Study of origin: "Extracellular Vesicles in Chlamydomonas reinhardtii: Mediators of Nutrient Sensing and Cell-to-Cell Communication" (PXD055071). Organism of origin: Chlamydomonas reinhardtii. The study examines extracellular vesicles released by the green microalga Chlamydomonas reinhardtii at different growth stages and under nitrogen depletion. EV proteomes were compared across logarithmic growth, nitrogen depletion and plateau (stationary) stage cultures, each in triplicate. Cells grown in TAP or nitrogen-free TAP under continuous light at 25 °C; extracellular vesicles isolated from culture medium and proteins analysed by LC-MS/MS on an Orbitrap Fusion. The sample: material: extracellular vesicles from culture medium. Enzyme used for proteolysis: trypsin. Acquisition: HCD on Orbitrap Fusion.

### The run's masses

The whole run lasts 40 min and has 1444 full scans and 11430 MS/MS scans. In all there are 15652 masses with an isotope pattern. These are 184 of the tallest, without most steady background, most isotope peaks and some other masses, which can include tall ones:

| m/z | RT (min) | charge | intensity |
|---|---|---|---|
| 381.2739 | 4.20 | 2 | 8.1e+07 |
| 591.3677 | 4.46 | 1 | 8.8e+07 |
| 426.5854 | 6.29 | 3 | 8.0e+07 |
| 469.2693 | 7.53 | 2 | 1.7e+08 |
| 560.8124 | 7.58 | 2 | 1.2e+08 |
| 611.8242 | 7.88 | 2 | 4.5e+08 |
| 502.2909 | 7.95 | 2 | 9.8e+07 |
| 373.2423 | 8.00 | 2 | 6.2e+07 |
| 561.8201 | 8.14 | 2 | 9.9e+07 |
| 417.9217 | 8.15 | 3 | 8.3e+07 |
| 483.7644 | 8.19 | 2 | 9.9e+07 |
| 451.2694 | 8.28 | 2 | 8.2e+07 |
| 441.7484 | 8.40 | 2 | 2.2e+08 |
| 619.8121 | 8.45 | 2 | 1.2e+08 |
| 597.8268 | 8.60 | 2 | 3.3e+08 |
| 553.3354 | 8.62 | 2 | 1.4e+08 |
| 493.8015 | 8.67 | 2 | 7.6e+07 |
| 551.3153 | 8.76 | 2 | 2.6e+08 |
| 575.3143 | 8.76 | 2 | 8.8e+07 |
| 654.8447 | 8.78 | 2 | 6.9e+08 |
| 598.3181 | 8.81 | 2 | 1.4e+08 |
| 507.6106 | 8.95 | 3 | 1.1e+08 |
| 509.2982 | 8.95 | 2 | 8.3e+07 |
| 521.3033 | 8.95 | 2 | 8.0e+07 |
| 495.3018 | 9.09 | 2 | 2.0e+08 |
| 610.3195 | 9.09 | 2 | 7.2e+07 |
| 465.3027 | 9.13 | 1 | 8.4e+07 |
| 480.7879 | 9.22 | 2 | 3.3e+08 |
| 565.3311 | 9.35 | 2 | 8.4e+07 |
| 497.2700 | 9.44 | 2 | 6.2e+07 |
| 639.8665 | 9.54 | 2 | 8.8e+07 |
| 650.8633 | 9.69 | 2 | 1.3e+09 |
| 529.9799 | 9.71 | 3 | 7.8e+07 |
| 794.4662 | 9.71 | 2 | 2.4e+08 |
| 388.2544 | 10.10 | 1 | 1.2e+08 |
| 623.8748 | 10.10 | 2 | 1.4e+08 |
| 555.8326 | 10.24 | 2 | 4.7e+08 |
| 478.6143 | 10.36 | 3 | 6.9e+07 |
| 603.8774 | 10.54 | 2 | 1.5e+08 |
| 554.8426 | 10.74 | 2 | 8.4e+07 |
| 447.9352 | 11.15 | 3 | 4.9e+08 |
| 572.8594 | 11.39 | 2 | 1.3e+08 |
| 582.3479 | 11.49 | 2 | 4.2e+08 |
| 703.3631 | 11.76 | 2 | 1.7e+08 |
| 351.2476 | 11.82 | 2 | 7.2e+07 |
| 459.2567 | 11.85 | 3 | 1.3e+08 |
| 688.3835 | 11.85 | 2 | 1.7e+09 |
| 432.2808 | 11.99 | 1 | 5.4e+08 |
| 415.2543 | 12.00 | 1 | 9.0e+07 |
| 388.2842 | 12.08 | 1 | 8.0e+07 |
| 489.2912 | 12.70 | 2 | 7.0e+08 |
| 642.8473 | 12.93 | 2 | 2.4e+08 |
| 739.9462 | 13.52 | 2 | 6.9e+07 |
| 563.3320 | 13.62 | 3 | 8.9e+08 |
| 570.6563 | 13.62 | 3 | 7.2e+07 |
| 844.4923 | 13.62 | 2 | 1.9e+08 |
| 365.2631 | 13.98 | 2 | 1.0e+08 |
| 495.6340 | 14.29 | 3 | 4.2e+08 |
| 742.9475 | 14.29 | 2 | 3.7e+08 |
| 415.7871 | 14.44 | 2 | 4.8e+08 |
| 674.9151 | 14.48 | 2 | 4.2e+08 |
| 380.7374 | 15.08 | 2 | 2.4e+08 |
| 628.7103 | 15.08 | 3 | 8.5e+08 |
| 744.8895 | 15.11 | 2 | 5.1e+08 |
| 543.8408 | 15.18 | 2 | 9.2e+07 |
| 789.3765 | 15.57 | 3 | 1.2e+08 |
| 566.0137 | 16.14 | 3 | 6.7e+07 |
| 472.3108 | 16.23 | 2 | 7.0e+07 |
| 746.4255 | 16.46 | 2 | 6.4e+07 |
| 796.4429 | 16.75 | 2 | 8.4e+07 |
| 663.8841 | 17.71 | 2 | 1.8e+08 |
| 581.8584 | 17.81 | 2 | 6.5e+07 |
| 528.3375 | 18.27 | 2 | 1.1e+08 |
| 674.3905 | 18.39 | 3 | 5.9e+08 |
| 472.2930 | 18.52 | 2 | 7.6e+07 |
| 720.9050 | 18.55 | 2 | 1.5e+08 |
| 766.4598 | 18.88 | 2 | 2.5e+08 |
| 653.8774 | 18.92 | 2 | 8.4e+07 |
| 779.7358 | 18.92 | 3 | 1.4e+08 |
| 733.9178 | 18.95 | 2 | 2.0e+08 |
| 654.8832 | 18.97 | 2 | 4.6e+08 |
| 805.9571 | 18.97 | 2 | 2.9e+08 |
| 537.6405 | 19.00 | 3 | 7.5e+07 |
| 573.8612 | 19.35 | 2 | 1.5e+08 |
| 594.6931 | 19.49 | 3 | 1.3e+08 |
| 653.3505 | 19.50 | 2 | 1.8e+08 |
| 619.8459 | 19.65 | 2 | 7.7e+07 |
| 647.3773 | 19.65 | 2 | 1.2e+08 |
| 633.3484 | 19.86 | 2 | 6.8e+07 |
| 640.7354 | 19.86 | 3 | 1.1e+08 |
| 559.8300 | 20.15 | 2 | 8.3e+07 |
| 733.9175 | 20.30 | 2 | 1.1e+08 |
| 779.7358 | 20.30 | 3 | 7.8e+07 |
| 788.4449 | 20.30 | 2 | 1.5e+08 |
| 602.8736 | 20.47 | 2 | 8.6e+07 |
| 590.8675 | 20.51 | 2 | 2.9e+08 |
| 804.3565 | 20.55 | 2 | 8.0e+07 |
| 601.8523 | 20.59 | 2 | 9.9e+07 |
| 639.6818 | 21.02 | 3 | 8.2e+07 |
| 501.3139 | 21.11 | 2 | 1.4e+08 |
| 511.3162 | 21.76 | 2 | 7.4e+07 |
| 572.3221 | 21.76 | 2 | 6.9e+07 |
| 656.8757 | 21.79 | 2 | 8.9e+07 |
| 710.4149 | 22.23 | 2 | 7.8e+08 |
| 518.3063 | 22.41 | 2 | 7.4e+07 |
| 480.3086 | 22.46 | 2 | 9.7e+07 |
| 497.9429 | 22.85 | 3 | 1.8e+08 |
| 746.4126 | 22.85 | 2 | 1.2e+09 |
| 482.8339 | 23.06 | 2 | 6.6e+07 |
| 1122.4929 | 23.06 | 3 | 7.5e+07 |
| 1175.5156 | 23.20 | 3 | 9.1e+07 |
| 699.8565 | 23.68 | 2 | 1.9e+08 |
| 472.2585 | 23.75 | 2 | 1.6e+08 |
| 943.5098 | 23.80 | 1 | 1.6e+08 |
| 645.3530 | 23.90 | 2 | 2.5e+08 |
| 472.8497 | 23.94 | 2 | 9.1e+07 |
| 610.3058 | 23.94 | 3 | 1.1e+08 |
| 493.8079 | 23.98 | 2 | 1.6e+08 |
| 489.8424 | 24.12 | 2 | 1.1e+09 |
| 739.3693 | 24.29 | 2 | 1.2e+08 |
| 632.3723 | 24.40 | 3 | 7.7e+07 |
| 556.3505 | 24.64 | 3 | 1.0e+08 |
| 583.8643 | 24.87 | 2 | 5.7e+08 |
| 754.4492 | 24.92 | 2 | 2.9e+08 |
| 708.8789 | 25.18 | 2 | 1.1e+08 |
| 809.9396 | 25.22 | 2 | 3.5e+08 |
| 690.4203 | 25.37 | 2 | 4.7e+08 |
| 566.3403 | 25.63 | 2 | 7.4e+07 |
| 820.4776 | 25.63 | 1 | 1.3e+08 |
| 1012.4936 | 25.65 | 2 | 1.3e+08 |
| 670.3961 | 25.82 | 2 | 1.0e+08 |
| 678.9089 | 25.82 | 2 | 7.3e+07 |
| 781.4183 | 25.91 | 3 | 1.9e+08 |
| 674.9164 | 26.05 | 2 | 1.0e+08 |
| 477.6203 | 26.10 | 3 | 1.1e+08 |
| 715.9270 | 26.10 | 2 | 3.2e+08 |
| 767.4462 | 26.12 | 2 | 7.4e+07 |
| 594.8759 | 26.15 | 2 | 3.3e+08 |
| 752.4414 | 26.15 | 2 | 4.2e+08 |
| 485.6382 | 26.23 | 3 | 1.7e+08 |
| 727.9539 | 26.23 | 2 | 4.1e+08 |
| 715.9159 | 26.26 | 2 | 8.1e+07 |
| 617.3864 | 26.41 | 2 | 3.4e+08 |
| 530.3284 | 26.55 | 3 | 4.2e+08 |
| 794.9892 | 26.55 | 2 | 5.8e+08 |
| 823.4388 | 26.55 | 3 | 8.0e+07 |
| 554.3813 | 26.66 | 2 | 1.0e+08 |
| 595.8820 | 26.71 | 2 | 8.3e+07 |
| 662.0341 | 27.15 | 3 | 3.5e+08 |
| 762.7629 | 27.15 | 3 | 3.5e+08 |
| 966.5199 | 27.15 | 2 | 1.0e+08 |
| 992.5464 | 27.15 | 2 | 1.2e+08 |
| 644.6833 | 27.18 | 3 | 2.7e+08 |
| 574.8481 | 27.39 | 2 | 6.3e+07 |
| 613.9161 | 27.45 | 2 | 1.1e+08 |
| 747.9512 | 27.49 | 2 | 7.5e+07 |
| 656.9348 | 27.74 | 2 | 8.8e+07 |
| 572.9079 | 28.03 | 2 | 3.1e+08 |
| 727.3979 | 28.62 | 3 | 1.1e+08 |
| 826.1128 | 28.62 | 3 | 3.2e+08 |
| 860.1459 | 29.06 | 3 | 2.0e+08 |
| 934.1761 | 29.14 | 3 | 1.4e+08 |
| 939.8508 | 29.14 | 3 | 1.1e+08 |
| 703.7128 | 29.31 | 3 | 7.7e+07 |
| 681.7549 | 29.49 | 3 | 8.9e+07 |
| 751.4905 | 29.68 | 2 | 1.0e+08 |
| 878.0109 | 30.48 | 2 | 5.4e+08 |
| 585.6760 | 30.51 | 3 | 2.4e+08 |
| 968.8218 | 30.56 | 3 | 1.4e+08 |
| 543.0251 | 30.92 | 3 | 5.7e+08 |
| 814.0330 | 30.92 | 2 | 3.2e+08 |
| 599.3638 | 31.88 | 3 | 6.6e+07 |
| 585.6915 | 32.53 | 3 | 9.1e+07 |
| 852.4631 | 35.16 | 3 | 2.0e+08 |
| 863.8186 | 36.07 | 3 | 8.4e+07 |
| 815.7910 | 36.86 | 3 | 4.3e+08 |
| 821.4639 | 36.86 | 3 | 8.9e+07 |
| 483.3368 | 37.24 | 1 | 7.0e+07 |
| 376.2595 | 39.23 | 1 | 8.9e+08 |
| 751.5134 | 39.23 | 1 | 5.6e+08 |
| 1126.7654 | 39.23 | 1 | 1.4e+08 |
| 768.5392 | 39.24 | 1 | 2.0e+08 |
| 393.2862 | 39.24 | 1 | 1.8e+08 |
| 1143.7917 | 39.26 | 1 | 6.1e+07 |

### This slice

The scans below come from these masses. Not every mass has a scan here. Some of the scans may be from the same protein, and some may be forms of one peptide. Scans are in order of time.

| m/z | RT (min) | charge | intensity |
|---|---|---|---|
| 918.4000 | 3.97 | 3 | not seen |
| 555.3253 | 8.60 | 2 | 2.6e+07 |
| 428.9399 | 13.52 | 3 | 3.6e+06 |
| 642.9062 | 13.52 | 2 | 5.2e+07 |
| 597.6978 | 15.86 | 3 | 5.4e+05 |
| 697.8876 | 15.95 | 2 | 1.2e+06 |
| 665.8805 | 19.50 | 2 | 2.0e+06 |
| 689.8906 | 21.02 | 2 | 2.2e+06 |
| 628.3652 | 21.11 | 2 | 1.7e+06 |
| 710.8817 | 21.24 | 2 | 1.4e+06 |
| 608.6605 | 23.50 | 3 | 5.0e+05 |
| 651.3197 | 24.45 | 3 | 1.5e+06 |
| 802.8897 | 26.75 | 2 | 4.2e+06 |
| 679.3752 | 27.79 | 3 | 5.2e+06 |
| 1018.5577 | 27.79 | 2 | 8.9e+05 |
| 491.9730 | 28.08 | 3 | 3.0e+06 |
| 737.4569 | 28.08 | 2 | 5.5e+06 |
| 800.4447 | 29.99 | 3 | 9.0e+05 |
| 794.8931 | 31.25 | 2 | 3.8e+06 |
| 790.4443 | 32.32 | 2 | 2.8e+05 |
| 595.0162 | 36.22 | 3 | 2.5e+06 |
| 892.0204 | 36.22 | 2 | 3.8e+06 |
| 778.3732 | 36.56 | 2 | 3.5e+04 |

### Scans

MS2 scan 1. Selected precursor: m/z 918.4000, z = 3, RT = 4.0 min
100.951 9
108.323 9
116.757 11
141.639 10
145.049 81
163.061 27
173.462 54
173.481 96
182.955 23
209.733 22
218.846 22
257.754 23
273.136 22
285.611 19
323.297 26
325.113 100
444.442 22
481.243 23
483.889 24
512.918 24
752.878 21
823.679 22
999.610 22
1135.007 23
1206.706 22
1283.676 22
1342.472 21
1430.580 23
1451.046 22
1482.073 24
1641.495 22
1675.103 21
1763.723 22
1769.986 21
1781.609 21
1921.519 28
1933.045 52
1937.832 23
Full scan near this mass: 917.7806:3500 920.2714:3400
Match: none found

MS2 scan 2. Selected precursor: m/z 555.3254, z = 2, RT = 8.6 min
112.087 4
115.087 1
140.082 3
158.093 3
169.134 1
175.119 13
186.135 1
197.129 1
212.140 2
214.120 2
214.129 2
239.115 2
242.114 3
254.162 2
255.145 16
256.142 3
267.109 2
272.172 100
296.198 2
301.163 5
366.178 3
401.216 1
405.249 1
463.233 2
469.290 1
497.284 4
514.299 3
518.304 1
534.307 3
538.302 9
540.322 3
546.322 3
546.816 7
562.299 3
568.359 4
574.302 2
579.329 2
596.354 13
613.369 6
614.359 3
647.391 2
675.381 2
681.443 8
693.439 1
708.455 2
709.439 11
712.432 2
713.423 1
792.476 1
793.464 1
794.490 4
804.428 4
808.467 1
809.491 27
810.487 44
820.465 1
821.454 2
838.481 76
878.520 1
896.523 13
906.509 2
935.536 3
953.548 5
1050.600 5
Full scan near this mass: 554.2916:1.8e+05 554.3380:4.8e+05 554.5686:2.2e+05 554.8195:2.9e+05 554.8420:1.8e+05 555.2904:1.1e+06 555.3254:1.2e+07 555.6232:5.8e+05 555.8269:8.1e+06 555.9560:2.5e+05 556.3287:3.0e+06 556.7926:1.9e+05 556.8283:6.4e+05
Match: unknown

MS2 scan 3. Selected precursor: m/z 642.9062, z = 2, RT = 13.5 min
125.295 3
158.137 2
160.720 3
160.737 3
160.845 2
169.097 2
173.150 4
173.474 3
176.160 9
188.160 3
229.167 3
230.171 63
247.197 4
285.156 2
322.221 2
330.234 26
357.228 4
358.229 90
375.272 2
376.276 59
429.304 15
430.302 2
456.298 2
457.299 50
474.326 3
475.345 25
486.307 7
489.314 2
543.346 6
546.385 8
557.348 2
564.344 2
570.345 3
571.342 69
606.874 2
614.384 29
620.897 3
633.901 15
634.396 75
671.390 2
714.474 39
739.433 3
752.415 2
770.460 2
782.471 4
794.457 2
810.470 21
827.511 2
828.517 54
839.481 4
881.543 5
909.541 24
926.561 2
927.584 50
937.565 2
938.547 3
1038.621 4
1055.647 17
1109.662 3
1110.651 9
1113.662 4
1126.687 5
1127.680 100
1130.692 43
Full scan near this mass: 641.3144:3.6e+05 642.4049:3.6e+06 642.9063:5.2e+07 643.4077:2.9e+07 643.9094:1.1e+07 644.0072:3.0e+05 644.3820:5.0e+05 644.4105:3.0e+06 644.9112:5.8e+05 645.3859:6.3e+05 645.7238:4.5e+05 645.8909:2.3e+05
Match: [+229.1629]-QVNAPAVK[+229.1629]
Confidence: 99%
Protein: Uncharacterized protein (CHLRE_09g396800v5, A0A2K3DD56)
Fragment matches: 169.097 -> internal-AP, 230.171 -> cleaved tag, 285.156 -> internal-VNA, 322.221 -> y4^2, 330.234 -> a1, 358.229 -> b1, 376.276 -> y1, 429.304 -> a2, 457.299 -> b2, 475.345 -> y2, 543.346 -> a3, 546.385 -> y3, 571.342 -> b3, 633.901 -> parent-H2O^2, 634.396 -> parent-NH3^2, 714.474 -> y5, 739.433 -> b5, 782.471 -> a6, 810.470 -> b6, 828.517 -> y6, 881.543 -> a7, 909.541 -> b7, 927.584 -> y7

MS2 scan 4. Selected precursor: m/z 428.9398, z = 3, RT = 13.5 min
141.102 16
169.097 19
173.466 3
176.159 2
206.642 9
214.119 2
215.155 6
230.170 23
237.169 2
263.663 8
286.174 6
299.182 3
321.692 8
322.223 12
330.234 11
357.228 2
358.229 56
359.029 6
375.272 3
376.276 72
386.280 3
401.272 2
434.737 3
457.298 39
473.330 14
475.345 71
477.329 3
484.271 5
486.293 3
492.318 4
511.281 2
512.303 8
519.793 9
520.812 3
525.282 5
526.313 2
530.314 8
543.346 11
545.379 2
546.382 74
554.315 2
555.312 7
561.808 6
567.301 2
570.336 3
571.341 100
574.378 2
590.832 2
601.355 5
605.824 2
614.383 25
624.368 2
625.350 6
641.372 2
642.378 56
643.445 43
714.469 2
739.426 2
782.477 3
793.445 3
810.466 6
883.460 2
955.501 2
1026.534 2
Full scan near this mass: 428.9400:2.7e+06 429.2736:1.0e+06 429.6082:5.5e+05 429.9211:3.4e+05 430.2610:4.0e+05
The same neutral mass as scan 3, in a different charge state and at about the same time. Recurring here: that scan's b3, b5, b6, y1, y2, y3, y4^2 and y5.
Match: [+229.1629]-QVNAPAVK[+229.1629]
Confidence: 99%
Protein: Uncharacterized protein (CHLRE_09g396800v5, A0A2K3DD56)
Fragment matches: 141.102 -> internal-AP-CO, 169.097 -> internal-AP, 214.119 -> internal-VN, 230.170 -> cleaved tag, 322.223 -> y4^2, 330.234 -> a1, 358.229 -> b1, 376.276 -> y1, 457.298 -> b2, 475.345 -> y2, 543.346 -> a3, 546.382 -> y3, 554.315 -> b3-NH3, 571.341 -> b3, 614.383 -> a4, 624.368 -> b4-H2O, 625.350 -> b4-NH3, 642.378 -> b4, 714.469 -> y5, 739.426 -> b5, 782.477 -> a6, 793.445 -> b6-NH3, 810.466 -> b6

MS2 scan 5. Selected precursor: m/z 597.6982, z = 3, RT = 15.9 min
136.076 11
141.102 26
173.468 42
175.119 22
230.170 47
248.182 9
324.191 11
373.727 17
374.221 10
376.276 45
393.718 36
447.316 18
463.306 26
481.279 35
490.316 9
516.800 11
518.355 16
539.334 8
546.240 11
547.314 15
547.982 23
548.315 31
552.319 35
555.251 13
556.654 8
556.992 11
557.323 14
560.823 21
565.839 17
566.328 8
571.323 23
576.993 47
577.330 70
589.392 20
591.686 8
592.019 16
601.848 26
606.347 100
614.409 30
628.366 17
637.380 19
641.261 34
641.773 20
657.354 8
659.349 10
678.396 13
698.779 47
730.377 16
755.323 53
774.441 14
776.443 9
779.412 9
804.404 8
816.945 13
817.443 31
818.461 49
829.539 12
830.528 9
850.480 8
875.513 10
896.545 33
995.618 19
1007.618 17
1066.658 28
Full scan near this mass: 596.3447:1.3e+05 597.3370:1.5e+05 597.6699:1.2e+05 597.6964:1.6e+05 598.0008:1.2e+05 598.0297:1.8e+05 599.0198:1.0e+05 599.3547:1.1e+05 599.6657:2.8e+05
Match: [+229.1629]-K[+229.1629]AMGDAAVAAAK[+229.1629]
Confidence: 99%
Protein: Biotin carboxylase (CHLRE_08g359350v5, A0A2K3DGE7)
Fragment matches: 230.170 -> cleaved tag, 376.276 -> y1, 447.316 -> y2, 481.279 -> b5^2, 516.800 -> b6^2, 518.355 -> y3, 552.319 -> b7^2, 589.392 -> y4, 591.686 -> parent-H2O^3, 592.019 -> parent-NH3^3, 601.848 -> b8^2, 628.366 -> b9-H2O^2, 637.380 -> b9^2, 830.528 -> y7

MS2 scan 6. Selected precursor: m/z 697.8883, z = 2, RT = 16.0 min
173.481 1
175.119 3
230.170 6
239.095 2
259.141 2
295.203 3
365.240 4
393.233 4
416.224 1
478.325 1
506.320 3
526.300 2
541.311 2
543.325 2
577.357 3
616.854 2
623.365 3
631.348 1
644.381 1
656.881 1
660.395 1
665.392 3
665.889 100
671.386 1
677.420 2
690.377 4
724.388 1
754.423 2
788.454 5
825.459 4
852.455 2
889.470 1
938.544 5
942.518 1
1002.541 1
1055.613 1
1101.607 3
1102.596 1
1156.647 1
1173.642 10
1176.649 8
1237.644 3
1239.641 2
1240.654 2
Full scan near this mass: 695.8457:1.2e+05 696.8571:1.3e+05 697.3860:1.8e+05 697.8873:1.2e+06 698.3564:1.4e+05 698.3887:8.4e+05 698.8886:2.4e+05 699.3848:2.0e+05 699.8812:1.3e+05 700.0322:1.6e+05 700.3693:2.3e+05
Match: [+229.1629]-YLAM[+15.9949]QPGITR
Confidence: 99%
Protein: Ferroxidase-like protein (FOX1, Q8LL91)
Fragment matches: 175.119 -> y1, 230.170 -> cleaved tag, 259.141 -> y2-NH3, 365.240 -> a1, 393.233 -> b1, 478.325 -> a2, 506.320 -> b2, 526.300 -> y5-NH3, 543.325 -> y5, 577.357 -> b3, 660.395 -> b4-CH4SO, 665.889 -> parent-CH4SO^2, 671.386 -> y6, 724.388 -> b4, 754.423 -> y7-CH4SO, 788.454 -> b5-CH4SO, 825.459 -> y8-CH4SO, 852.455 -> b5, 889.470 -> y8, 938.544 -> y9-CH4SO, 1002.541 -> y9, 1055.613 -> b8-CH4SO, 1101.607 -> b8-H2O, 1102.596 -> b8-NH3

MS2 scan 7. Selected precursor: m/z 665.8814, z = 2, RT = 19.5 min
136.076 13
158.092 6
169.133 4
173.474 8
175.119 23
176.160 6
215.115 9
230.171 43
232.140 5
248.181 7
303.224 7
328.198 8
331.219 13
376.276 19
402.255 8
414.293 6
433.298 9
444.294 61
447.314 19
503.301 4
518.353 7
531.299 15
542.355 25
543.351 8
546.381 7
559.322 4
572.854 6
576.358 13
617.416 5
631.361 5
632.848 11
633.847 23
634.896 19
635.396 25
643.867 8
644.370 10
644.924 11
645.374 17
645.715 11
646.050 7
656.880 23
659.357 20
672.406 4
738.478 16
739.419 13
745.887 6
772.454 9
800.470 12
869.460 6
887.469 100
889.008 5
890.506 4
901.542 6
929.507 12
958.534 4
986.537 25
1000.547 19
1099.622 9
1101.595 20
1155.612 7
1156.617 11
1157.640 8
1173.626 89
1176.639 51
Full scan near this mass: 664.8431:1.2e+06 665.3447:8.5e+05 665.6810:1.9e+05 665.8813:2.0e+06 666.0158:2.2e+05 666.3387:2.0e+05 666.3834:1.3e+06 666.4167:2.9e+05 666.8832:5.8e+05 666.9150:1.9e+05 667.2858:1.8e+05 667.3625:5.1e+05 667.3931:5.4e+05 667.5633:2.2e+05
Match: [+229.1629]-TAEQLDVLGR
Confidence: 99%
Protein: DoxX family protein (CHLRE_03g187250v5, A8IRP5)
Fragment matches: 158.092 -> y1-NH3, 175.119 -> y1, 215.115 -> y2-NH3, 230.171 -> cleaved tag, 232.140 -> y2, 303.224 -> a1, 328.198 -> y3-NH3, 331.219 -> b1, 402.255 -> b2, 444.294 -> y4, 503.301 -> a3, 531.299 -> b3, 559.322 -> y5, 631.361 -> a4, 656.880 -> parent-H2O^2, 659.357 -> b4, 672.406 -> y6, 800.470 -> y7, 869.460 -> b6-H2O, 887.469 -> b6, 929.507 -> y8, 986.537 -> b7, 1000.547 -> y9, 1099.622 -> b8

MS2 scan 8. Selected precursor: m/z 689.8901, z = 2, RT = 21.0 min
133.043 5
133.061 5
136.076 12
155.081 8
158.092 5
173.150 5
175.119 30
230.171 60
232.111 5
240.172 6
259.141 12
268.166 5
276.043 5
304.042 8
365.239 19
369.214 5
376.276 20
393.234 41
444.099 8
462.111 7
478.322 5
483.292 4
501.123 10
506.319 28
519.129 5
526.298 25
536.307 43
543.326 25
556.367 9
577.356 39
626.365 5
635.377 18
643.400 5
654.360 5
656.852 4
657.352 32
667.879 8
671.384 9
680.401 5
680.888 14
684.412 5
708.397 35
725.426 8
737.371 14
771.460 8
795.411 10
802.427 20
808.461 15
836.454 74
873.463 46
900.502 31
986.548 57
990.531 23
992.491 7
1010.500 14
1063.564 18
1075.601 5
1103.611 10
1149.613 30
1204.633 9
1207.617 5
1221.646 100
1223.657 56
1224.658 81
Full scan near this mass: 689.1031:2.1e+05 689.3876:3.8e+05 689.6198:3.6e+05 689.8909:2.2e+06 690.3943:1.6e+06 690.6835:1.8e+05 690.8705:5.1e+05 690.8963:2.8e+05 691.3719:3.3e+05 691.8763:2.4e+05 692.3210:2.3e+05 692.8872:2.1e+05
Against scan 6, this peptide measures about 16.00 Da lighter. Recurring here: scan 6's b1, b2, b3, y1, y5 and y6. Shifted by that mass: that scan's b4 to 708.397, b5 to 836.454, y8 to 873.463, y9 to 986.548.
Match: [+229.1629]-YLAMQPGITR
Confidence: 99%
Protein: Ferroxidase-like protein (FOX1, Q8LL91)
Fragment matches: 136.076 -> Y immonium, 155.081 -> internal-PG, 158.092 -> y1-NH3, 175.119 -> y1, 230.171 -> cleaved tag, 259.141 -> y2-NH3, 268.166 -> internal-PGI, 365.239 -> a1, 369.214 -> internal-PGIT, 393.234 -> b1, 478.322 -> a2, 506.319 -> b2, 526.298 -> y5-NH3, 543.326 -> y5, 577.356 -> b3, 654.360 -> y6-NH3, 671.384 -> y6, 680.401 -> a4, 680.888 -> parent-H2O^2, 708.397 -> b4, 802.427 -> y7, 808.461 -> a5, 836.454 -> b5, 873.463 -> y8, 986.548 -> y9, 990.531 -> b7, 1103.611 -> b8

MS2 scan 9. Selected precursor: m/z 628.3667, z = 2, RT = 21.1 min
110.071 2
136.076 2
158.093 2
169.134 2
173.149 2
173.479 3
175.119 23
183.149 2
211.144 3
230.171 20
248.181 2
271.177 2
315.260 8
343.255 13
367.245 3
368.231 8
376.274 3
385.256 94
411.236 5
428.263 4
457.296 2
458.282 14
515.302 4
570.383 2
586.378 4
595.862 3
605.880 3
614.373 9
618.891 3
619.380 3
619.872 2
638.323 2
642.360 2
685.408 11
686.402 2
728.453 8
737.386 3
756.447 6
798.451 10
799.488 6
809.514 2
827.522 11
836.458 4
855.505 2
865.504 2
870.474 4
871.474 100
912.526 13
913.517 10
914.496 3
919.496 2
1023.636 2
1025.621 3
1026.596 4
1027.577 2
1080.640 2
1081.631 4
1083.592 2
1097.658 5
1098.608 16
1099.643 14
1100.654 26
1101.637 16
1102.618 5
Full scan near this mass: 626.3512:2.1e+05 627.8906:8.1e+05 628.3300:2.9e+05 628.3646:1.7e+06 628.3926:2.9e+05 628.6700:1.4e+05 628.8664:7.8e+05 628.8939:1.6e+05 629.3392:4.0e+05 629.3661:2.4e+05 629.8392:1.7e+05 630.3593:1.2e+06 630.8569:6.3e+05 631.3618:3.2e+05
Match: [+229.1629]-LDGVAADPLR
Confidence: 99%
Protein: Uncharacterized protein (CHLRE_10g439900v5, A0A2K3DAF7)
Fragment matches: 158.093 -> y1-NH3, 175.119 -> y1, 183.149 -> internal-PL-CO, 211.144 -> internal-PL, 230.171 -> cleaved tag, 271.177 -> y2-NH3, 315.260 -> a1, 343.255 -> b1, 367.245 -> y3-H2O, 368.231 -> y3-NH3, 385.256 -> y3, 458.282 -> b2, 515.302 -> b3, 586.378 -> a4, 614.373 -> b4, 642.360 -> y6, 685.408 -> b5, 728.453 -> a6, 756.447 -> b6, 798.451 -> y8, 871.474 -> b7

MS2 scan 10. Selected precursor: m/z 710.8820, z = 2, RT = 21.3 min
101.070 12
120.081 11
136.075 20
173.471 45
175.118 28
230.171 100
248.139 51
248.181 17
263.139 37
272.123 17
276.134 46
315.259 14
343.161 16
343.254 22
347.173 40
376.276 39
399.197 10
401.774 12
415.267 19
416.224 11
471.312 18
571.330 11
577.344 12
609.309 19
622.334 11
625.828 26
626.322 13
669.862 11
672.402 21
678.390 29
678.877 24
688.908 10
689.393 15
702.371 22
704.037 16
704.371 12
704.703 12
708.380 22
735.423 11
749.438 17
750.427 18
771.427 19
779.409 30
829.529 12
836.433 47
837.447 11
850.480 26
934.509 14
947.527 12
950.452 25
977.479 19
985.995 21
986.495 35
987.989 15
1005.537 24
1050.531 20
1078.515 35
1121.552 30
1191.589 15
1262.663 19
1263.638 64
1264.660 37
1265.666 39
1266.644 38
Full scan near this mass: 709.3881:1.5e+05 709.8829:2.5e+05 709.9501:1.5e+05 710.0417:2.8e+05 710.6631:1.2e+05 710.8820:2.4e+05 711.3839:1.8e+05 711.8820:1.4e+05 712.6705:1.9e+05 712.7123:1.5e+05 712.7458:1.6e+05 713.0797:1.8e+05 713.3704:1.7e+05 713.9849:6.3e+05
Match: [+229.1629]-IQWNYAPSGR
Confidence: 99%
Protein: Ferroxidase-like protein (FOX1, Q8LL91)
Fragment matches: 101.070 -> Q immonium, 136.075 -> Y immonium, 175.118 -> y1, 230.171 -> cleaved tag, 315.259 -> a1, 343.254 -> b1, 399.197 -> y4-NH3, 416.224 -> y4, 471.312 -> b2, 702.371 -> parent-NH3^2, 771.427 -> b4, 934.509 -> b5, 950.452 -> y8, 1005.537 -> b6, 1078.515 -> y9

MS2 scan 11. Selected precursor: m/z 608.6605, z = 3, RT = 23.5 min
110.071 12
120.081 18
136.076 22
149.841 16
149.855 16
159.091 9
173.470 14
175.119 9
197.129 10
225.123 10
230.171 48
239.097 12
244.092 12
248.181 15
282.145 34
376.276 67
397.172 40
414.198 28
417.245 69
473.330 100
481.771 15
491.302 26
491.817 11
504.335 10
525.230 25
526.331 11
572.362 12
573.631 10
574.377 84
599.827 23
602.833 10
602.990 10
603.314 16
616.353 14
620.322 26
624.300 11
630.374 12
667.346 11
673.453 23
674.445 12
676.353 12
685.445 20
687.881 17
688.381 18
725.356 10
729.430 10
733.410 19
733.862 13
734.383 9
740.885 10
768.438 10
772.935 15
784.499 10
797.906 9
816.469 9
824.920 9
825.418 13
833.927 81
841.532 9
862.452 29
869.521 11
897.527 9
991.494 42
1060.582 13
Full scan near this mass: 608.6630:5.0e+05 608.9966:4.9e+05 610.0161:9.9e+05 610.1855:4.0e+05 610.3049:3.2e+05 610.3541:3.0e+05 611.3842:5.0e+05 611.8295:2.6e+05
Match: [+229.1629]-NFEIEEWRDK[+229.1629]
Confidence: 99%
Protein: Elongation factor 3 (CHLRE_04g222700v5, A8ISZ1)
Fragment matches: 120.081 -> F immonium, 159.091 -> W immonium, 230.171 -> cleaved tag, 376.276 -> y1, 417.245 -> y4^2, 481.771 -> y5^2, 491.302 -> y2, 602.833 -> y7^2, 602.990 -> parent-NH3^3, 620.322 -> b3, 630.374 -> y3-NH3, 667.346 -> b8^2, 733.410 -> b4, 740.885 -> y9^2, 862.452 -> b5, 991.494 -> b6

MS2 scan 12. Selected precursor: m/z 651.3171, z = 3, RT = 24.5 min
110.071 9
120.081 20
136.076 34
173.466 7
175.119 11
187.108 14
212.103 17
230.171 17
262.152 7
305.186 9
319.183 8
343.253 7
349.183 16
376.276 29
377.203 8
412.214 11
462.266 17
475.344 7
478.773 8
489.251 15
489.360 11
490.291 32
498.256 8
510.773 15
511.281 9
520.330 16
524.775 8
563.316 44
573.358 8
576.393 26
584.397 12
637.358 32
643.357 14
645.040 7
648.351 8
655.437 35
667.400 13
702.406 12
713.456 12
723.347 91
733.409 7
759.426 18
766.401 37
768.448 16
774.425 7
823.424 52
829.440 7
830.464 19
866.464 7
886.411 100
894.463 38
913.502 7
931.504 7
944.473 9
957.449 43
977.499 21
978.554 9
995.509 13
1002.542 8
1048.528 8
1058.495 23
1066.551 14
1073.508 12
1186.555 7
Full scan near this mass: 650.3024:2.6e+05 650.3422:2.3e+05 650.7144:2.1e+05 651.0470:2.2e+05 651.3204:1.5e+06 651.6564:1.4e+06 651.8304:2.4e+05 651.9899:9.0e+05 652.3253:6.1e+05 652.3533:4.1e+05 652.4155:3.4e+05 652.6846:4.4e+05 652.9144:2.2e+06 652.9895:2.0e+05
Match: [+229.1629]-M[+15.9949]IFEGATAYC[+57.0215]TLSSR
Confidence: 90%
Protein: Elongation factor 3 (CHLRE_04g222700v5, A8ISZ1)
Fragment matches: 120.081 -> F immonium, 136.076 -> Y immonium, 175.119 -> y1, 230.171 -> cleaved tag, 262.152 -> y2, 349.183 -> y3, 377.203 -> b1, 462.266 -> y4, 490.291 -> b2, 563.316 -> y5, 573.358 -> b3-CH4SO, 637.358 -> b3, 702.406 -> b4-CH4SO, 723.347 -> y6, 759.426 -> b5-CH4SO, 766.401 -> b4, 823.424 -> b5, 830.464 -> b6-CH4SO, 866.464 -> a6, 886.411 -> y7, 894.463 -> b6, 931.504 -> b7-CH4SO, 957.449 -> y8, 977.499 -> b7-H2O, 995.509 -> b7, 1002.542 -> b8-CH4SO, 1048.528 -> b8-H2O, 1058.495 -> y9, 1066.551 -> b8, 1186.555 -> y11

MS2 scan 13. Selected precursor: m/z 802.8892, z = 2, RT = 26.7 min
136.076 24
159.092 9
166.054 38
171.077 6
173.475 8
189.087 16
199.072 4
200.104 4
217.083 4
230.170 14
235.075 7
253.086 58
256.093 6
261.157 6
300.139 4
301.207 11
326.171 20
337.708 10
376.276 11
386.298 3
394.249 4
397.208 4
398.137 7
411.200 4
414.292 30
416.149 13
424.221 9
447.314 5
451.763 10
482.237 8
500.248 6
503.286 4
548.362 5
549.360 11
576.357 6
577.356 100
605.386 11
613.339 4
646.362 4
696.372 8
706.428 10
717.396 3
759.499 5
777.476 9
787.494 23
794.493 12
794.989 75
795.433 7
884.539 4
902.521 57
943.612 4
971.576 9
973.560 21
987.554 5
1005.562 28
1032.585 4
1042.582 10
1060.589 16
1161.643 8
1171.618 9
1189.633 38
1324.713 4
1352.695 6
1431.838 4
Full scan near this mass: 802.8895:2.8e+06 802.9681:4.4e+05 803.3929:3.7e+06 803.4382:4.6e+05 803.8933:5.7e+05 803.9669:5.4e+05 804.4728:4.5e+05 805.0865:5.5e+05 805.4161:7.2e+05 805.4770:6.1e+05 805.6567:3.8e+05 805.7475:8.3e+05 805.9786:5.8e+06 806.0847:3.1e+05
Match: [+229.1629]-ALYPLDASEYSM[+15.9949]
Confidence: 99%
Protein: Uncharacterized protein (CHLRE_09g396800v5, A0A2K3DD56)
Fragment matches: 136.076 -> Y immonium, 166.054 -> y1, 189.087 -> y2-CH4SO, 199.072 -> internal-SE-H2O, 217.083 -> internal-SE, 230.170 -> cleaved tag, 235.075 -> y2-H2O, 253.086 -> y2, 301.207 -> b1, 326.171 -> internal-PLD, 386.298 -> a2, 397.208 -> internal-PLDA, 398.137 -> y3-H2O, 414.292 -> b2, 416.149 -> y3, 549.360 -> a3, 577.356 -> b3, 759.499 -> a5, 787.494 -> b5, 902.521 -> b6, 973.560 -> b7, 1042.582 -> b8-H2O, 1060.589 -> b8, 1161.643 -> a9, 1171.618 -> b9-H2O, 1189.633 -> b9, 1352.695 -> b10

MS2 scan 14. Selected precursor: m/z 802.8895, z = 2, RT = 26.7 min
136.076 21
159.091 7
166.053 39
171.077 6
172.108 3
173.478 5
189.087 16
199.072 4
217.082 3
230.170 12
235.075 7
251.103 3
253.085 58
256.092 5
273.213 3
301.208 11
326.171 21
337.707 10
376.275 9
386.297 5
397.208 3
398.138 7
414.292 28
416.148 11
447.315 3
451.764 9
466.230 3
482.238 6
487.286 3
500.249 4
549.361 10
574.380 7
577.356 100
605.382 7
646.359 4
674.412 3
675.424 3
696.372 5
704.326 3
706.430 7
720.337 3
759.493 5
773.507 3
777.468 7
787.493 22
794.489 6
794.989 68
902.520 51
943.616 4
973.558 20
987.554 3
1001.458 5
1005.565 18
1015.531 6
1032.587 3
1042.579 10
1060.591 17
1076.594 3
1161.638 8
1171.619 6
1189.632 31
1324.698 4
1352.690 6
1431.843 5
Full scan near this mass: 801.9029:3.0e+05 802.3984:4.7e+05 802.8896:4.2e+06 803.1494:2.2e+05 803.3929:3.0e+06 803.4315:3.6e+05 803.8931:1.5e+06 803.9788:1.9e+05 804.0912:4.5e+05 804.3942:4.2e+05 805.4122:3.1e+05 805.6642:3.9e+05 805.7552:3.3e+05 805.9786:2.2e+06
Same precursor as scan 13 and at about the same time. Recurring here: scan 13's b6, b7, b8, b9, b10, y1, y2 and y3.
Match: [+229.1629]-ALYPLDASEYSM[+15.9949]
Confidence: 99%
Protein: Uncharacterized protein (CHLRE_09g396800v5, A0A2K3DD56)
Fragment matches: 136.076 -> Y immonium, 166.053 -> y1, 189.087 -> y2-CH4SO, 199.072 -> internal-SE-H2O, 217.082 -> internal-SE, 230.170 -> cleaved tag, 235.075 -> y2-H2O, 251.103 -> internal-YS, 253.085 -> y2, 273.213 -> a1, 301.208 -> b1, 326.171 -> internal-PLD, 386.297 -> a2, 397.208 -> internal-PLDA, 398.138 -> y3-H2O, 414.292 -> b2, 416.148 -> y3, 549.361 -> a3, 577.356 -> b3, 674.412 -> b4, 759.493 -> a5, 787.493 -> b5, 902.520 -> b6, 973.558 -> b7, 1042.579 -> b8-H2O, 1060.591 -> b8, 1161.638 -> a9, 1171.619 -> b9-H2O, 1189.632 -> b9, 1324.698 -> a10, 1352.690 -> b10

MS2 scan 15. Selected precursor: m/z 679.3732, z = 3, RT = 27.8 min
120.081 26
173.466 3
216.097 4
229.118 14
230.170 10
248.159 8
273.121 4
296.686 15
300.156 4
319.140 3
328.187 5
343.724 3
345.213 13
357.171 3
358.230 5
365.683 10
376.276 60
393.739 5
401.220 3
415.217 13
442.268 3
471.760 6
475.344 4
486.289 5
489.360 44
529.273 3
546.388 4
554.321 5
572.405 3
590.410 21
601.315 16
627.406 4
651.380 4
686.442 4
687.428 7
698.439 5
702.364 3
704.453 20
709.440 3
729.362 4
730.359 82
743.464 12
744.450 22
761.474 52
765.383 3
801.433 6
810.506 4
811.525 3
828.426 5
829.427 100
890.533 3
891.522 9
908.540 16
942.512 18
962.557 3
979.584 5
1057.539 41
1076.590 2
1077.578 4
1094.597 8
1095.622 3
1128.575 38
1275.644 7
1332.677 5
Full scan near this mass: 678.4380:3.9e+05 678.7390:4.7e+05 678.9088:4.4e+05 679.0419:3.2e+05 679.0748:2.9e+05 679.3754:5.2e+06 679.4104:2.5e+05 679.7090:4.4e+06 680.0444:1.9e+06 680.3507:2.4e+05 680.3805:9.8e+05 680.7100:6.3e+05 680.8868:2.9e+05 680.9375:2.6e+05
Match: [+229.1629]-QQDEVIDAFGNTIK[+229.1629]
Confidence: 99%
Protein: Elongation factor 3 (CHLRE_04g222700v5, A8ISZ1)
Fragment matches: 120.081 -> F immonium, 216.097 -> internal-NT, 229.118 -> internal-EV, 230.170 -> cleaved tag, 273.121 -> internal-GNT, 300.156 -> internal-IDA, 319.140 -> internal-FGN, 328.187 -> internal-VID, 343.724 -> y4-H2O^2, 358.230 -> b1, 376.276 -> y1, 486.289 -> b2, 489.360 -> y2, 590.410 -> y3, 601.315 -> b3, 686.442 -> y4-H2O, 687.428 -> y4-NH3, 702.364 -> a4, 704.453 -> y4, 730.359 -> b4, 743.464 -> y5-H2O, 744.450 -> y5-NH3, 761.474 -> y5, 801.433 -> a5, 829.427 -> b5, 890.533 -> y6-H2O, 891.522 -> y6-NH3, 908.540 -> y6, 942.512 -> b6, 962.557 -> y7-NH3, 979.584 -> y7, 1057.539 -> b7, 1076.590 -> y8-H2O, 1077.578 -> y8-NH3, 1094.597 -> y8, 1128.575 -> b8, 1275.644 -> b9, 1332.677 -> b10

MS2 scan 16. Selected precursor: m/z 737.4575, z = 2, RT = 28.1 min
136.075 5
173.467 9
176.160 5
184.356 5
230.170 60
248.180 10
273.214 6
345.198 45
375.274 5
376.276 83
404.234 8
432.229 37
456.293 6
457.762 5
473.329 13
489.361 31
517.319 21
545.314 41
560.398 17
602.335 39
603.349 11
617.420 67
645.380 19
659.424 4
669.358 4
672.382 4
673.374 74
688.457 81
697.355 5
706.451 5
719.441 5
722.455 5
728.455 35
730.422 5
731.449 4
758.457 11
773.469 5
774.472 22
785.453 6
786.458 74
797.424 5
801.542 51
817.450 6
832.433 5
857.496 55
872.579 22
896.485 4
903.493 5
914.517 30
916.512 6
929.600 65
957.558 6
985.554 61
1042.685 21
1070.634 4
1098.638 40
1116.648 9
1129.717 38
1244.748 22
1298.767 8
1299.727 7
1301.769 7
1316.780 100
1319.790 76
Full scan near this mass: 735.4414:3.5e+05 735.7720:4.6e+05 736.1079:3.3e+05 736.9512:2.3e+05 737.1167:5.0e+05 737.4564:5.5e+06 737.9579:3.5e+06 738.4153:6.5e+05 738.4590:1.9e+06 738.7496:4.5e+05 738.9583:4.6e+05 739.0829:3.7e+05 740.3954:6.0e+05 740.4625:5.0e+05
Match: [+229.1629]-DSLGALAGAIK[+229.1629]
Confidence: 99%
Protein: Elongation factor 3 (CHLRE_04g222700v5, A8ISZ1)
Fragment matches: 230.170 -> cleaved tag, 345.198 -> b1, 376.276 -> y1, 404.234 -> a2, 432.229 -> b2, 489.361 -> y2, 517.319 -> a3, 545.314 -> b3, 560.398 -> y3, 602.335 -> b4, 617.420 -> y4, 645.380 -> a5, 673.374 -> b5, 688.457 -> y5, 728.455 -> parent-H2O^2, 786.458 -> b6, 801.542 -> y6, 857.496 -> b7, 872.579 -> y7, 914.517 -> b8, 929.600 -> y8, 957.558 -> a9, 985.554 -> b9, 1042.685 -> y9, 1098.638 -> b10, 1129.717 -> y10

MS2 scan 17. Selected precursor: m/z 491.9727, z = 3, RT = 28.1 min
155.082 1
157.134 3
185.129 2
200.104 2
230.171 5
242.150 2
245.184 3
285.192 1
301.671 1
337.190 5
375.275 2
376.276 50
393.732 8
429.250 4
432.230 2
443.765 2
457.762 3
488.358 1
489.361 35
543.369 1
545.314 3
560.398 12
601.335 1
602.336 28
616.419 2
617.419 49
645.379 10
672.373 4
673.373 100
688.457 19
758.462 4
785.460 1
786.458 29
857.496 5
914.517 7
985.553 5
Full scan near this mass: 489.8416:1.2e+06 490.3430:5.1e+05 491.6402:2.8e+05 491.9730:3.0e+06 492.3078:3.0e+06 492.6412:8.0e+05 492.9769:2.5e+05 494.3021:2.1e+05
Same neutral mass as scan 16, at another charge and at about the same time. Shared peaks include scan 16's b7, b8, b9, y1, y2, y3, y4 and y5.
Match: [+229.1629]-DSLGALAGAIK[+229.1629]
Confidence: 99%
Protein: Elongation factor 3 (CHLRE_04g222700v5, A8ISZ1)
Fragment matches: 157.134 -> internal-AL-CO, 185.129 -> internal-AL, 200.104 -> internal-AGA, 230.171 -> cleaved tag, 242.150 -> internal-LGA, 245.184 -> y2^2, 376.276 -> y1, 432.230 -> b2, 489.361 -> y2, 543.369 -> y3-NH3, 545.314 -> b3, 560.398 -> y3, 602.336 -> b4, 617.419 -> y4, 645.379 -> a5, 673.373 -> b5, 688.457 -> y5, 758.462 -> a6, 786.458 -> b6, 857.496 -> b7, 914.517 -> b8, 985.553 -> b9

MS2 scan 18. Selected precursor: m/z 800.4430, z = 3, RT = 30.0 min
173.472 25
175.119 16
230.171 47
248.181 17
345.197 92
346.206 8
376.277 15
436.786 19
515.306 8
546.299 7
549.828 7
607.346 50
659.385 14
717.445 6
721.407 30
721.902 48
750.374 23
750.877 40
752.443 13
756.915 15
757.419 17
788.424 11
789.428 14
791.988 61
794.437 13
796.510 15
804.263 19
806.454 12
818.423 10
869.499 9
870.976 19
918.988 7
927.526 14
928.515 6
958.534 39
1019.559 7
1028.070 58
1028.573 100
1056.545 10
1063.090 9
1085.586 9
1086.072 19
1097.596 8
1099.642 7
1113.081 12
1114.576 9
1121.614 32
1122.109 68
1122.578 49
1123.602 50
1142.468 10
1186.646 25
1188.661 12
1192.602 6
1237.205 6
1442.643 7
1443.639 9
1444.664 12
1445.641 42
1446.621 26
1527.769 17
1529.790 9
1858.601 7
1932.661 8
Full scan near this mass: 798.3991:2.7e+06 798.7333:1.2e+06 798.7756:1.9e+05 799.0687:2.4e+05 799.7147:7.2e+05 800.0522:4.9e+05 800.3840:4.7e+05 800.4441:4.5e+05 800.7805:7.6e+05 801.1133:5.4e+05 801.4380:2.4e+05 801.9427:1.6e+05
Match: [+229.1629]-N[+0.9840]GLK[+229.1629]PEDLDAVELIGGGSR
Confidence: 99%
Protein: Uncharacterized protein (CHLRE_10g439900v5, A0A2K3DAF7)
Fragment matches: 175.119 -> y1, 230.171 -> cleaved tag, 345.197 -> b1, 436.786 -> b4^2, 515.306 -> b3, 546.299 -> y6, 549.828 -> b6^2, 607.346 -> b7^2, 659.385 -> y7, 721.407 -> b9^2, 756.915 -> b10^2, 757.419 -> b10^2 iso1, 788.424 -> y8, 794.437 -> parent-H2O^3, 806.454 -> b11^2, 870.976 -> b12^2, 927.526 -> b13^2, 958.534 -> y10, 1019.559 -> y18-NH3^2, 1028.070 -> y18^2, 1028.573 -> y18^2 iso1, 1056.545 -> y11-NH3, 1186.646 -> y12, 1527.769 -> y15

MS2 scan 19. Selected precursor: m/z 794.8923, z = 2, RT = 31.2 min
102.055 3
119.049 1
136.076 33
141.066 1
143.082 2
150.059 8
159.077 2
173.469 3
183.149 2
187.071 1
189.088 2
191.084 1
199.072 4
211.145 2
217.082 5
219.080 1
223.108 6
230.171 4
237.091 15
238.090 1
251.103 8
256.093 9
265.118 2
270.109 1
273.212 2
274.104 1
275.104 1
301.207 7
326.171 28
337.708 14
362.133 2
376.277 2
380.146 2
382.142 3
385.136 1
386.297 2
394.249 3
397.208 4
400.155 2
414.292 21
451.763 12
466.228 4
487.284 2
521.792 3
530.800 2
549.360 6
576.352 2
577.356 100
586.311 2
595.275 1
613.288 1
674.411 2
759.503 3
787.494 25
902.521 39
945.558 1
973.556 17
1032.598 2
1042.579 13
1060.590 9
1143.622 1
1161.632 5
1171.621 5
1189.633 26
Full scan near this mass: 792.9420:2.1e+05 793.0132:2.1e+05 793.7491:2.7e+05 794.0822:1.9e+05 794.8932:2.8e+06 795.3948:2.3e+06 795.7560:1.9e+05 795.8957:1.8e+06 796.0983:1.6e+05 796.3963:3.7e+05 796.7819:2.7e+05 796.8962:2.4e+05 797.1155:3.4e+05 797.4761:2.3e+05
Compared with scan 13, this peptide measures about 15.99 Da lighter. Shared peaks include scan 13's b1, b2, b3, b5, b6, b7, b8 and b9. Moved by the same mass: scan 13's y1 to 150.059, y2 to 237.091, y3 to 400.155.
Match: [+229.1629]-ALYPLDASEYSM
Confidence: 99%
Protein: Uncharacterized protein (CHLRE_09g396800v5, A0A2K3DD56)
Fragment matches: 102.055 -> E immonium, 136.076 -> Y immonium, 141.066 -> internal-AS-H2O, 150.059 -> y1, 159.077 -> internal-AS, 183.149 -> internal-PL-CO, 187.071 -> internal-DA, 189.088 -> internal-SE-CO, 199.072 -> internal-SE-H2O, 211.145 -> internal-PL, 217.082 -> internal-SE, 219.080 -> y2-H2O, 223.108 -> internal-YS-CO, 230.171 -> cleaved tag, 237.091 -> y2, 251.103 -> internal-YS, 256.093 -> internal-DAS-H2O, 273.212 -> a1, 274.104 -> internal-DAS, 301.207 -> b1, 326.171 -> internal-PLD, 362.133 -> internal-SEY-H2O, 380.146 -> internal-SEY, 382.142 -> y3-H2O, 386.297 -> a2, 397.208 -> internal-PLDA, 400.155 -> y3, 414.292 -> b2, 549.360 -> a3, 577.356 -> b3, 613.288 -> internal-PLDASE, 674.411 -> b4, 759.503 -> a5, 787.494 -> b5, 902.521 -> b6, 945.558 -> a7, 973.556 -> b7, 1032.598 -> a8, 1042.579 -> b8-H2O, 1060.590 -> b8, 1161.632 -> a9, 1171.621 -> b9-H2O, 1189.633 -> b9

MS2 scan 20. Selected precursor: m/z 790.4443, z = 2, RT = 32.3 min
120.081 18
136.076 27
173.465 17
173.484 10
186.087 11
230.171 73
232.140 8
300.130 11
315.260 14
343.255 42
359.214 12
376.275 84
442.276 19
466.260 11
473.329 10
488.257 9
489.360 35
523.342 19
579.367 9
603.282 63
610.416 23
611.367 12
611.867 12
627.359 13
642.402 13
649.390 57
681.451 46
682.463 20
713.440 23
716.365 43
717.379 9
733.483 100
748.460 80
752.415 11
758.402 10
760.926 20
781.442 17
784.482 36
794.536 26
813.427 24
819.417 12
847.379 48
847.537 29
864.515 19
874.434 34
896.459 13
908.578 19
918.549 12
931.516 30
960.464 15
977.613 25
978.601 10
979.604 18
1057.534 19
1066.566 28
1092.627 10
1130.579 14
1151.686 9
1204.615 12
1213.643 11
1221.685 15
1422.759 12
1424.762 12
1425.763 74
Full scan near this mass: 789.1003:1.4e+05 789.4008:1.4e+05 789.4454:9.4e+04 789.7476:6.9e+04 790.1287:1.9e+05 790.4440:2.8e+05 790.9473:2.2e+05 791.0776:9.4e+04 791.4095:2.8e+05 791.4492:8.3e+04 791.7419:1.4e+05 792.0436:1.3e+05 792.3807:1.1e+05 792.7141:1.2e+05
Match: [+229.1629]-EEDLMPLFK[+229.1629]
Confidence: 99%
Protein: Biotin carboxylase (CHLRE_08g359350v5, A0A2K3DGE7)
Fragment matches: 120.081 -> F immonium, 230.171 -> cleaved tag, 359.214 -> b1, 376.275 -> y1, 488.257 -> b2, 523.342 -> y2, 603.282 -> b3, 716.365 -> b4, 733.483 -> y4, 781.442 -> parent-H2O^2, 864.515 -> y5, 977.613 -> y6, 1057.534 -> b7, 1092.627 -> y7, 1204.615 -> b8, 1221.685 -> y8

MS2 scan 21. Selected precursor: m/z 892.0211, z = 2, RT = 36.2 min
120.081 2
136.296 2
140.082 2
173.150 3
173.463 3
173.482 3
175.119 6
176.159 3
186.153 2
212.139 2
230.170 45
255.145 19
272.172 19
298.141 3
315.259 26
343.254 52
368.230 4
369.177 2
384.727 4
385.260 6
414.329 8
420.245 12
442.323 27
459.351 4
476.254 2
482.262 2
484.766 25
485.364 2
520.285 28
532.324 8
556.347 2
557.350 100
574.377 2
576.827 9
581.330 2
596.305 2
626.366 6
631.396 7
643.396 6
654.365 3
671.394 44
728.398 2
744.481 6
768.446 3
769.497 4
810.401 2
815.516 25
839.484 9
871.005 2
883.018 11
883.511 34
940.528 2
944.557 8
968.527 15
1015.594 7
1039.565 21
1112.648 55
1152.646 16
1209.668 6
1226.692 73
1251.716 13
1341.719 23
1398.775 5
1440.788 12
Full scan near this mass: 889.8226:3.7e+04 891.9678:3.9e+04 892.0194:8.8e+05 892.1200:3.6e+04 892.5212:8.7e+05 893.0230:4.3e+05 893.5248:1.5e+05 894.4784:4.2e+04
Match: [+229.1629]-LVDNPAEALVFLPR
Confidence: 99%
Protein: Elongation factor 3 (CHLRE_04g222700v5, A8ISZ1)
Fragment matches: 120.081 -> F immonium, 175.119 -> y1, 230.170 -> cleaved tag, 255.145 -> y2-NH3, 272.172 -> y2, 298.141 -> internal-PAE, 315.259 -> a1, 343.254 -> b1, 368.230 -> y3-NH3, 369.177 -> internal-PAEA, 385.260 -> y3, 414.329 -> a2, 442.323 -> b2, 482.262 -> internal-PAEAL, 532.324 -> y4, 557.350 -> b3, 581.330 -> internal-PAEALV, 631.396 -> y5, 643.396 -> a4, 654.365 -> b4-NH3, 671.394 -> b4, 744.481 -> y6, 768.446 -> b5, 815.516 -> y7, 839.484 -> b6, 883.018 -> parent-H2O^2, 883.511 -> parent-NH3^2, 940.528 -> a7, 944.557 -> y8, 968.527 -> b7, 1015.594 -> y9, 1039.565 -> b8, 1112.648 -> y10, 1152.646 -> b9, 1209.668 -> y11-NH3, 1226.692 -> y11, 1251.716 -> b10, 1341.719 -> y12, 1398.775 -> b11, 1440.788 -> y13

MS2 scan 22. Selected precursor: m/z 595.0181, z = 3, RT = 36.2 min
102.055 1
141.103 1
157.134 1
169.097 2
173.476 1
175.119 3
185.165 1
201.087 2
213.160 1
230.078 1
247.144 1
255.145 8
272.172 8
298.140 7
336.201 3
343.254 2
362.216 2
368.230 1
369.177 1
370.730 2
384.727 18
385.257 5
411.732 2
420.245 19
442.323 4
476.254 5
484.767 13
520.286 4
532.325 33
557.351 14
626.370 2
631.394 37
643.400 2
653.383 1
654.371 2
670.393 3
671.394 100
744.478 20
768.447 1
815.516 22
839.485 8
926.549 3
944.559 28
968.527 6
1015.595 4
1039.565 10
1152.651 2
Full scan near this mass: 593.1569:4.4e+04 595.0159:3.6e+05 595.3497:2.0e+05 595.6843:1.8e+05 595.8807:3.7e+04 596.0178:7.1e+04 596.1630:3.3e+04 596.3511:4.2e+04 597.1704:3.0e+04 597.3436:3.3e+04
Same neutral mass as scan 21, in a different charge state and at about the same time. The peaks in common include scan 21's y2, y3, y4, y5, y6, y7, y8 and y9.
Match: [+229.1629]-LVDNPAEALVFLPR
Confidence: 99%
Protein: Elongation factor 3 (CHLRE_04g222700v5, A8ISZ1)
Fragment matches: 102.055 -> E immonium, 141.103 -> internal-PA-CO, 169.097 -> internal-PA, 175.119 -> y1, 185.165 -> internal-LV-CO, 201.087 -> internal-AE, 213.160 -> internal-LV, 230.078 -> internal-DN, 247.144 -> internal-VF, 255.145 -> y2-NH3, 272.172 -> y2, 298.140 -> internal-PAE, 343.254 -> b1, 368.230 -> y3-NH3, 369.177 -> internal-PAEA, 385.257 -> y3, 442.323 -> b2, 532.325 -> y4, 557.351 -> b3, 631.394 -> y5, 643.400 -> a4, 653.383 -> b4-H2O, 654.371 -> b4-NH3, 671.394 -> b4, 744.478 -> y6, 768.447 -> b5, 815.516 -> y7, 839.485 -> b6, 926.549 -> y8-H2O, 944.559 -> y8, 968.527 -> b7, 1015.595 -> y9, 1039.565 -> b8, 1152.651 -> b9

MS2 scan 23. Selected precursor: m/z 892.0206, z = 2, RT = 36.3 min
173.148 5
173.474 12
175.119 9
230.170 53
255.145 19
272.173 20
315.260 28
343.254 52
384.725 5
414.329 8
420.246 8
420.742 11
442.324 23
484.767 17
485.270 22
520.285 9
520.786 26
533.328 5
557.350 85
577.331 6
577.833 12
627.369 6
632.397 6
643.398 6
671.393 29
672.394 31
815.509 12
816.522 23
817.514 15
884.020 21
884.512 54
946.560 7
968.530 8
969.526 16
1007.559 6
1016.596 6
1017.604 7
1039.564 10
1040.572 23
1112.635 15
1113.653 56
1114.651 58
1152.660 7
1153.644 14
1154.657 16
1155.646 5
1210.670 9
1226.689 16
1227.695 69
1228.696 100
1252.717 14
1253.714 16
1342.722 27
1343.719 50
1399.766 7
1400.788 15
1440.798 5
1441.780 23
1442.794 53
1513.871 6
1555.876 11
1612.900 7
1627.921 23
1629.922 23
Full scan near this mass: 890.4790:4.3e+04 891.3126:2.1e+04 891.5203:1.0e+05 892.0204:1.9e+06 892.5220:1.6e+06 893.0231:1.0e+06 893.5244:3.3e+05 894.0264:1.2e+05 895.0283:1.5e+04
Same precursor as scan 21 and at about the same time. Shared peaks include scan 21's b8, b9, y1, y2, y7, y10, y11 and y13.
Match: [+229.1629]-LVDNPAEALVFLPR
Confidence: 99%
Protein: Elongation factor 3 (CHLRE_04g222700v5, A8ISZ1)
Fragment matches: 175.119 -> y1, 230.170 -> cleaved tag, 255.145 -> y2-NH3, 272.173 -> y2, 315.260 -> a1, 343.254 -> b1, 414.329 -> a2, 442.324 -> b2, 557.350 -> b3, 643.398 -> a4, 671.393 -> b4, 815.509 -> y7, 968.530 -> b7, 1039.564 -> b8, 1112.635 -> y10, 1152.660 -> b9, 1226.689 -> y11, 1440.798 -> y13

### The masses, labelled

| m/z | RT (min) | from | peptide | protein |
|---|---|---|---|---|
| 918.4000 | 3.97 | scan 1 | unassigned | - |
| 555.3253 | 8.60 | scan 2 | unassigned | - |
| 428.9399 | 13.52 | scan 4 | [+229.1629]-QVNAPAVK[+229.1629] | Uncharacterized protein (A0A2K3DD56) |
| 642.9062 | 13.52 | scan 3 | [+229.1629]-QVNAPAVK[+229.1629] | Uncharacterized protein (A0A2K3DD56) |
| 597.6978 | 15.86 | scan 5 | [+229.1629]-K[+229.1629]AMGDAAVAAAK[+229.1629] | Biotin carboxylase (A0A2K3DGE7) |
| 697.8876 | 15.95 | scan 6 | [+229.1629]-YLAM[+15.9949]QPGITR | FOX1 |
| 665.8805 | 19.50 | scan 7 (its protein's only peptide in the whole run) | [+229.1629]-TAEQLDVLGR | DoxX family protein (A8IRP5) (rests on one peptide) |
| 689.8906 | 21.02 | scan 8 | [+229.1629]-YLAMQPGITR | FOX1 |
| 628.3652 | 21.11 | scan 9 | [+229.1629]-LDGVAADPLR | Uncharacterized protein (A0A2K3DAF7) |
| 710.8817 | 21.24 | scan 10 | [+229.1629]-IQWNYAPSGR | FOX1 |
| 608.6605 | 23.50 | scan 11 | [+229.1629]-NFEIEEWRDK[+229.1629] | Elongation factor 3 (A8ISZ1) |
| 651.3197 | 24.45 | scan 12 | [+229.1629]-M[+15.9949]IFEGATAYC[+57.0215]TLSSR | Elongation factor 3 (A8ISZ1) |
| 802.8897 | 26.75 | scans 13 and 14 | [+229.1629]-ALYPLDASEYSM[+15.9949] | Uncharacterized protein (A0A2K3DD56) |
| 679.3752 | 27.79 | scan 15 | [+229.1629]-QQDEVIDAFGNTIK[+229.1629] | Elongation factor 3 (A8ISZ1) |
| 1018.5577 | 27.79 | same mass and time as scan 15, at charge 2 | [+229.1629]-QQDEVIDAFGNTIK[+229.1629] | Elongation factor 3 (A8ISZ1) |
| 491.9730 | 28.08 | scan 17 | [+229.1629]-DSLGALAGAIK[+229.1629] | Elongation factor 3 (A8ISZ1) |
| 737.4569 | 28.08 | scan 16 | [+229.1629]-DSLGALAGAIK[+229.1629] | Elongation factor 3 (A8ISZ1) |
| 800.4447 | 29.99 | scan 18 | [+229.1629]-N[+0.9840]GLK[+229.1629]PEDLDAVELIGGGSR | Uncharacterized protein (A0A2K3DAF7) |
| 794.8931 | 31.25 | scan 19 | [+229.1629]-ALYPLDASEYSM | Uncharacterized protein (A0A2K3DD56) |
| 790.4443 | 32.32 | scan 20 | [+229.1629]-EEDLMPLFK[+229.1629] | Biotin carboxylase (A0A2K3DGE7) |
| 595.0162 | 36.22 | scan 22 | [+229.1629]-LVDNPAEALVFLPR | Elongation factor 3 (A8ISZ1) |
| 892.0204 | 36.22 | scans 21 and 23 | [+229.1629]-LVDNPAEALVFLPR | Elongation factor 3 (A8ISZ1) |
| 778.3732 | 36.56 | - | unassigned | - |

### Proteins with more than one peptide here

- Scans 3, 4, 13, 14 and 19: 2 peptides of Uncharacterized protein (CHLRE_09g396800v5, A0A2K3DD56). These scans cover residues 295-302 and 405-416 of its 416 residues.
- Scans 5 and 20: 2 peptides of Biotin carboxylase (CHLRE_08g359350v5, A0A2K3DGE7). These scans cover residues 216-224 and 295-306 of its 515 residues.
- Scans 6, 8 and 10: 2 peptides of Ferroxidase-like protein (FOX1, Q8LL91). These scans cover residues 102-111 and 123-132 of its 1142 residues.
- Scans 9 and 18: 2 peptides of Uncharacterized protein (CHLRE_10g439900v5, A0A2K3DAF7). These scans cover residues 359-377 and 479-488 of its 1124 residues.
- Scans 11, 12, 15, 16, 17, 21, 22 and 23: 5 peptides of Elongation factor 3 (CHLRE_04g222700v5, A8ISZ1). These scans cover residues 288-301, 390-399, 703-717, 943-953 and 1002-1015 of its 1053 residues.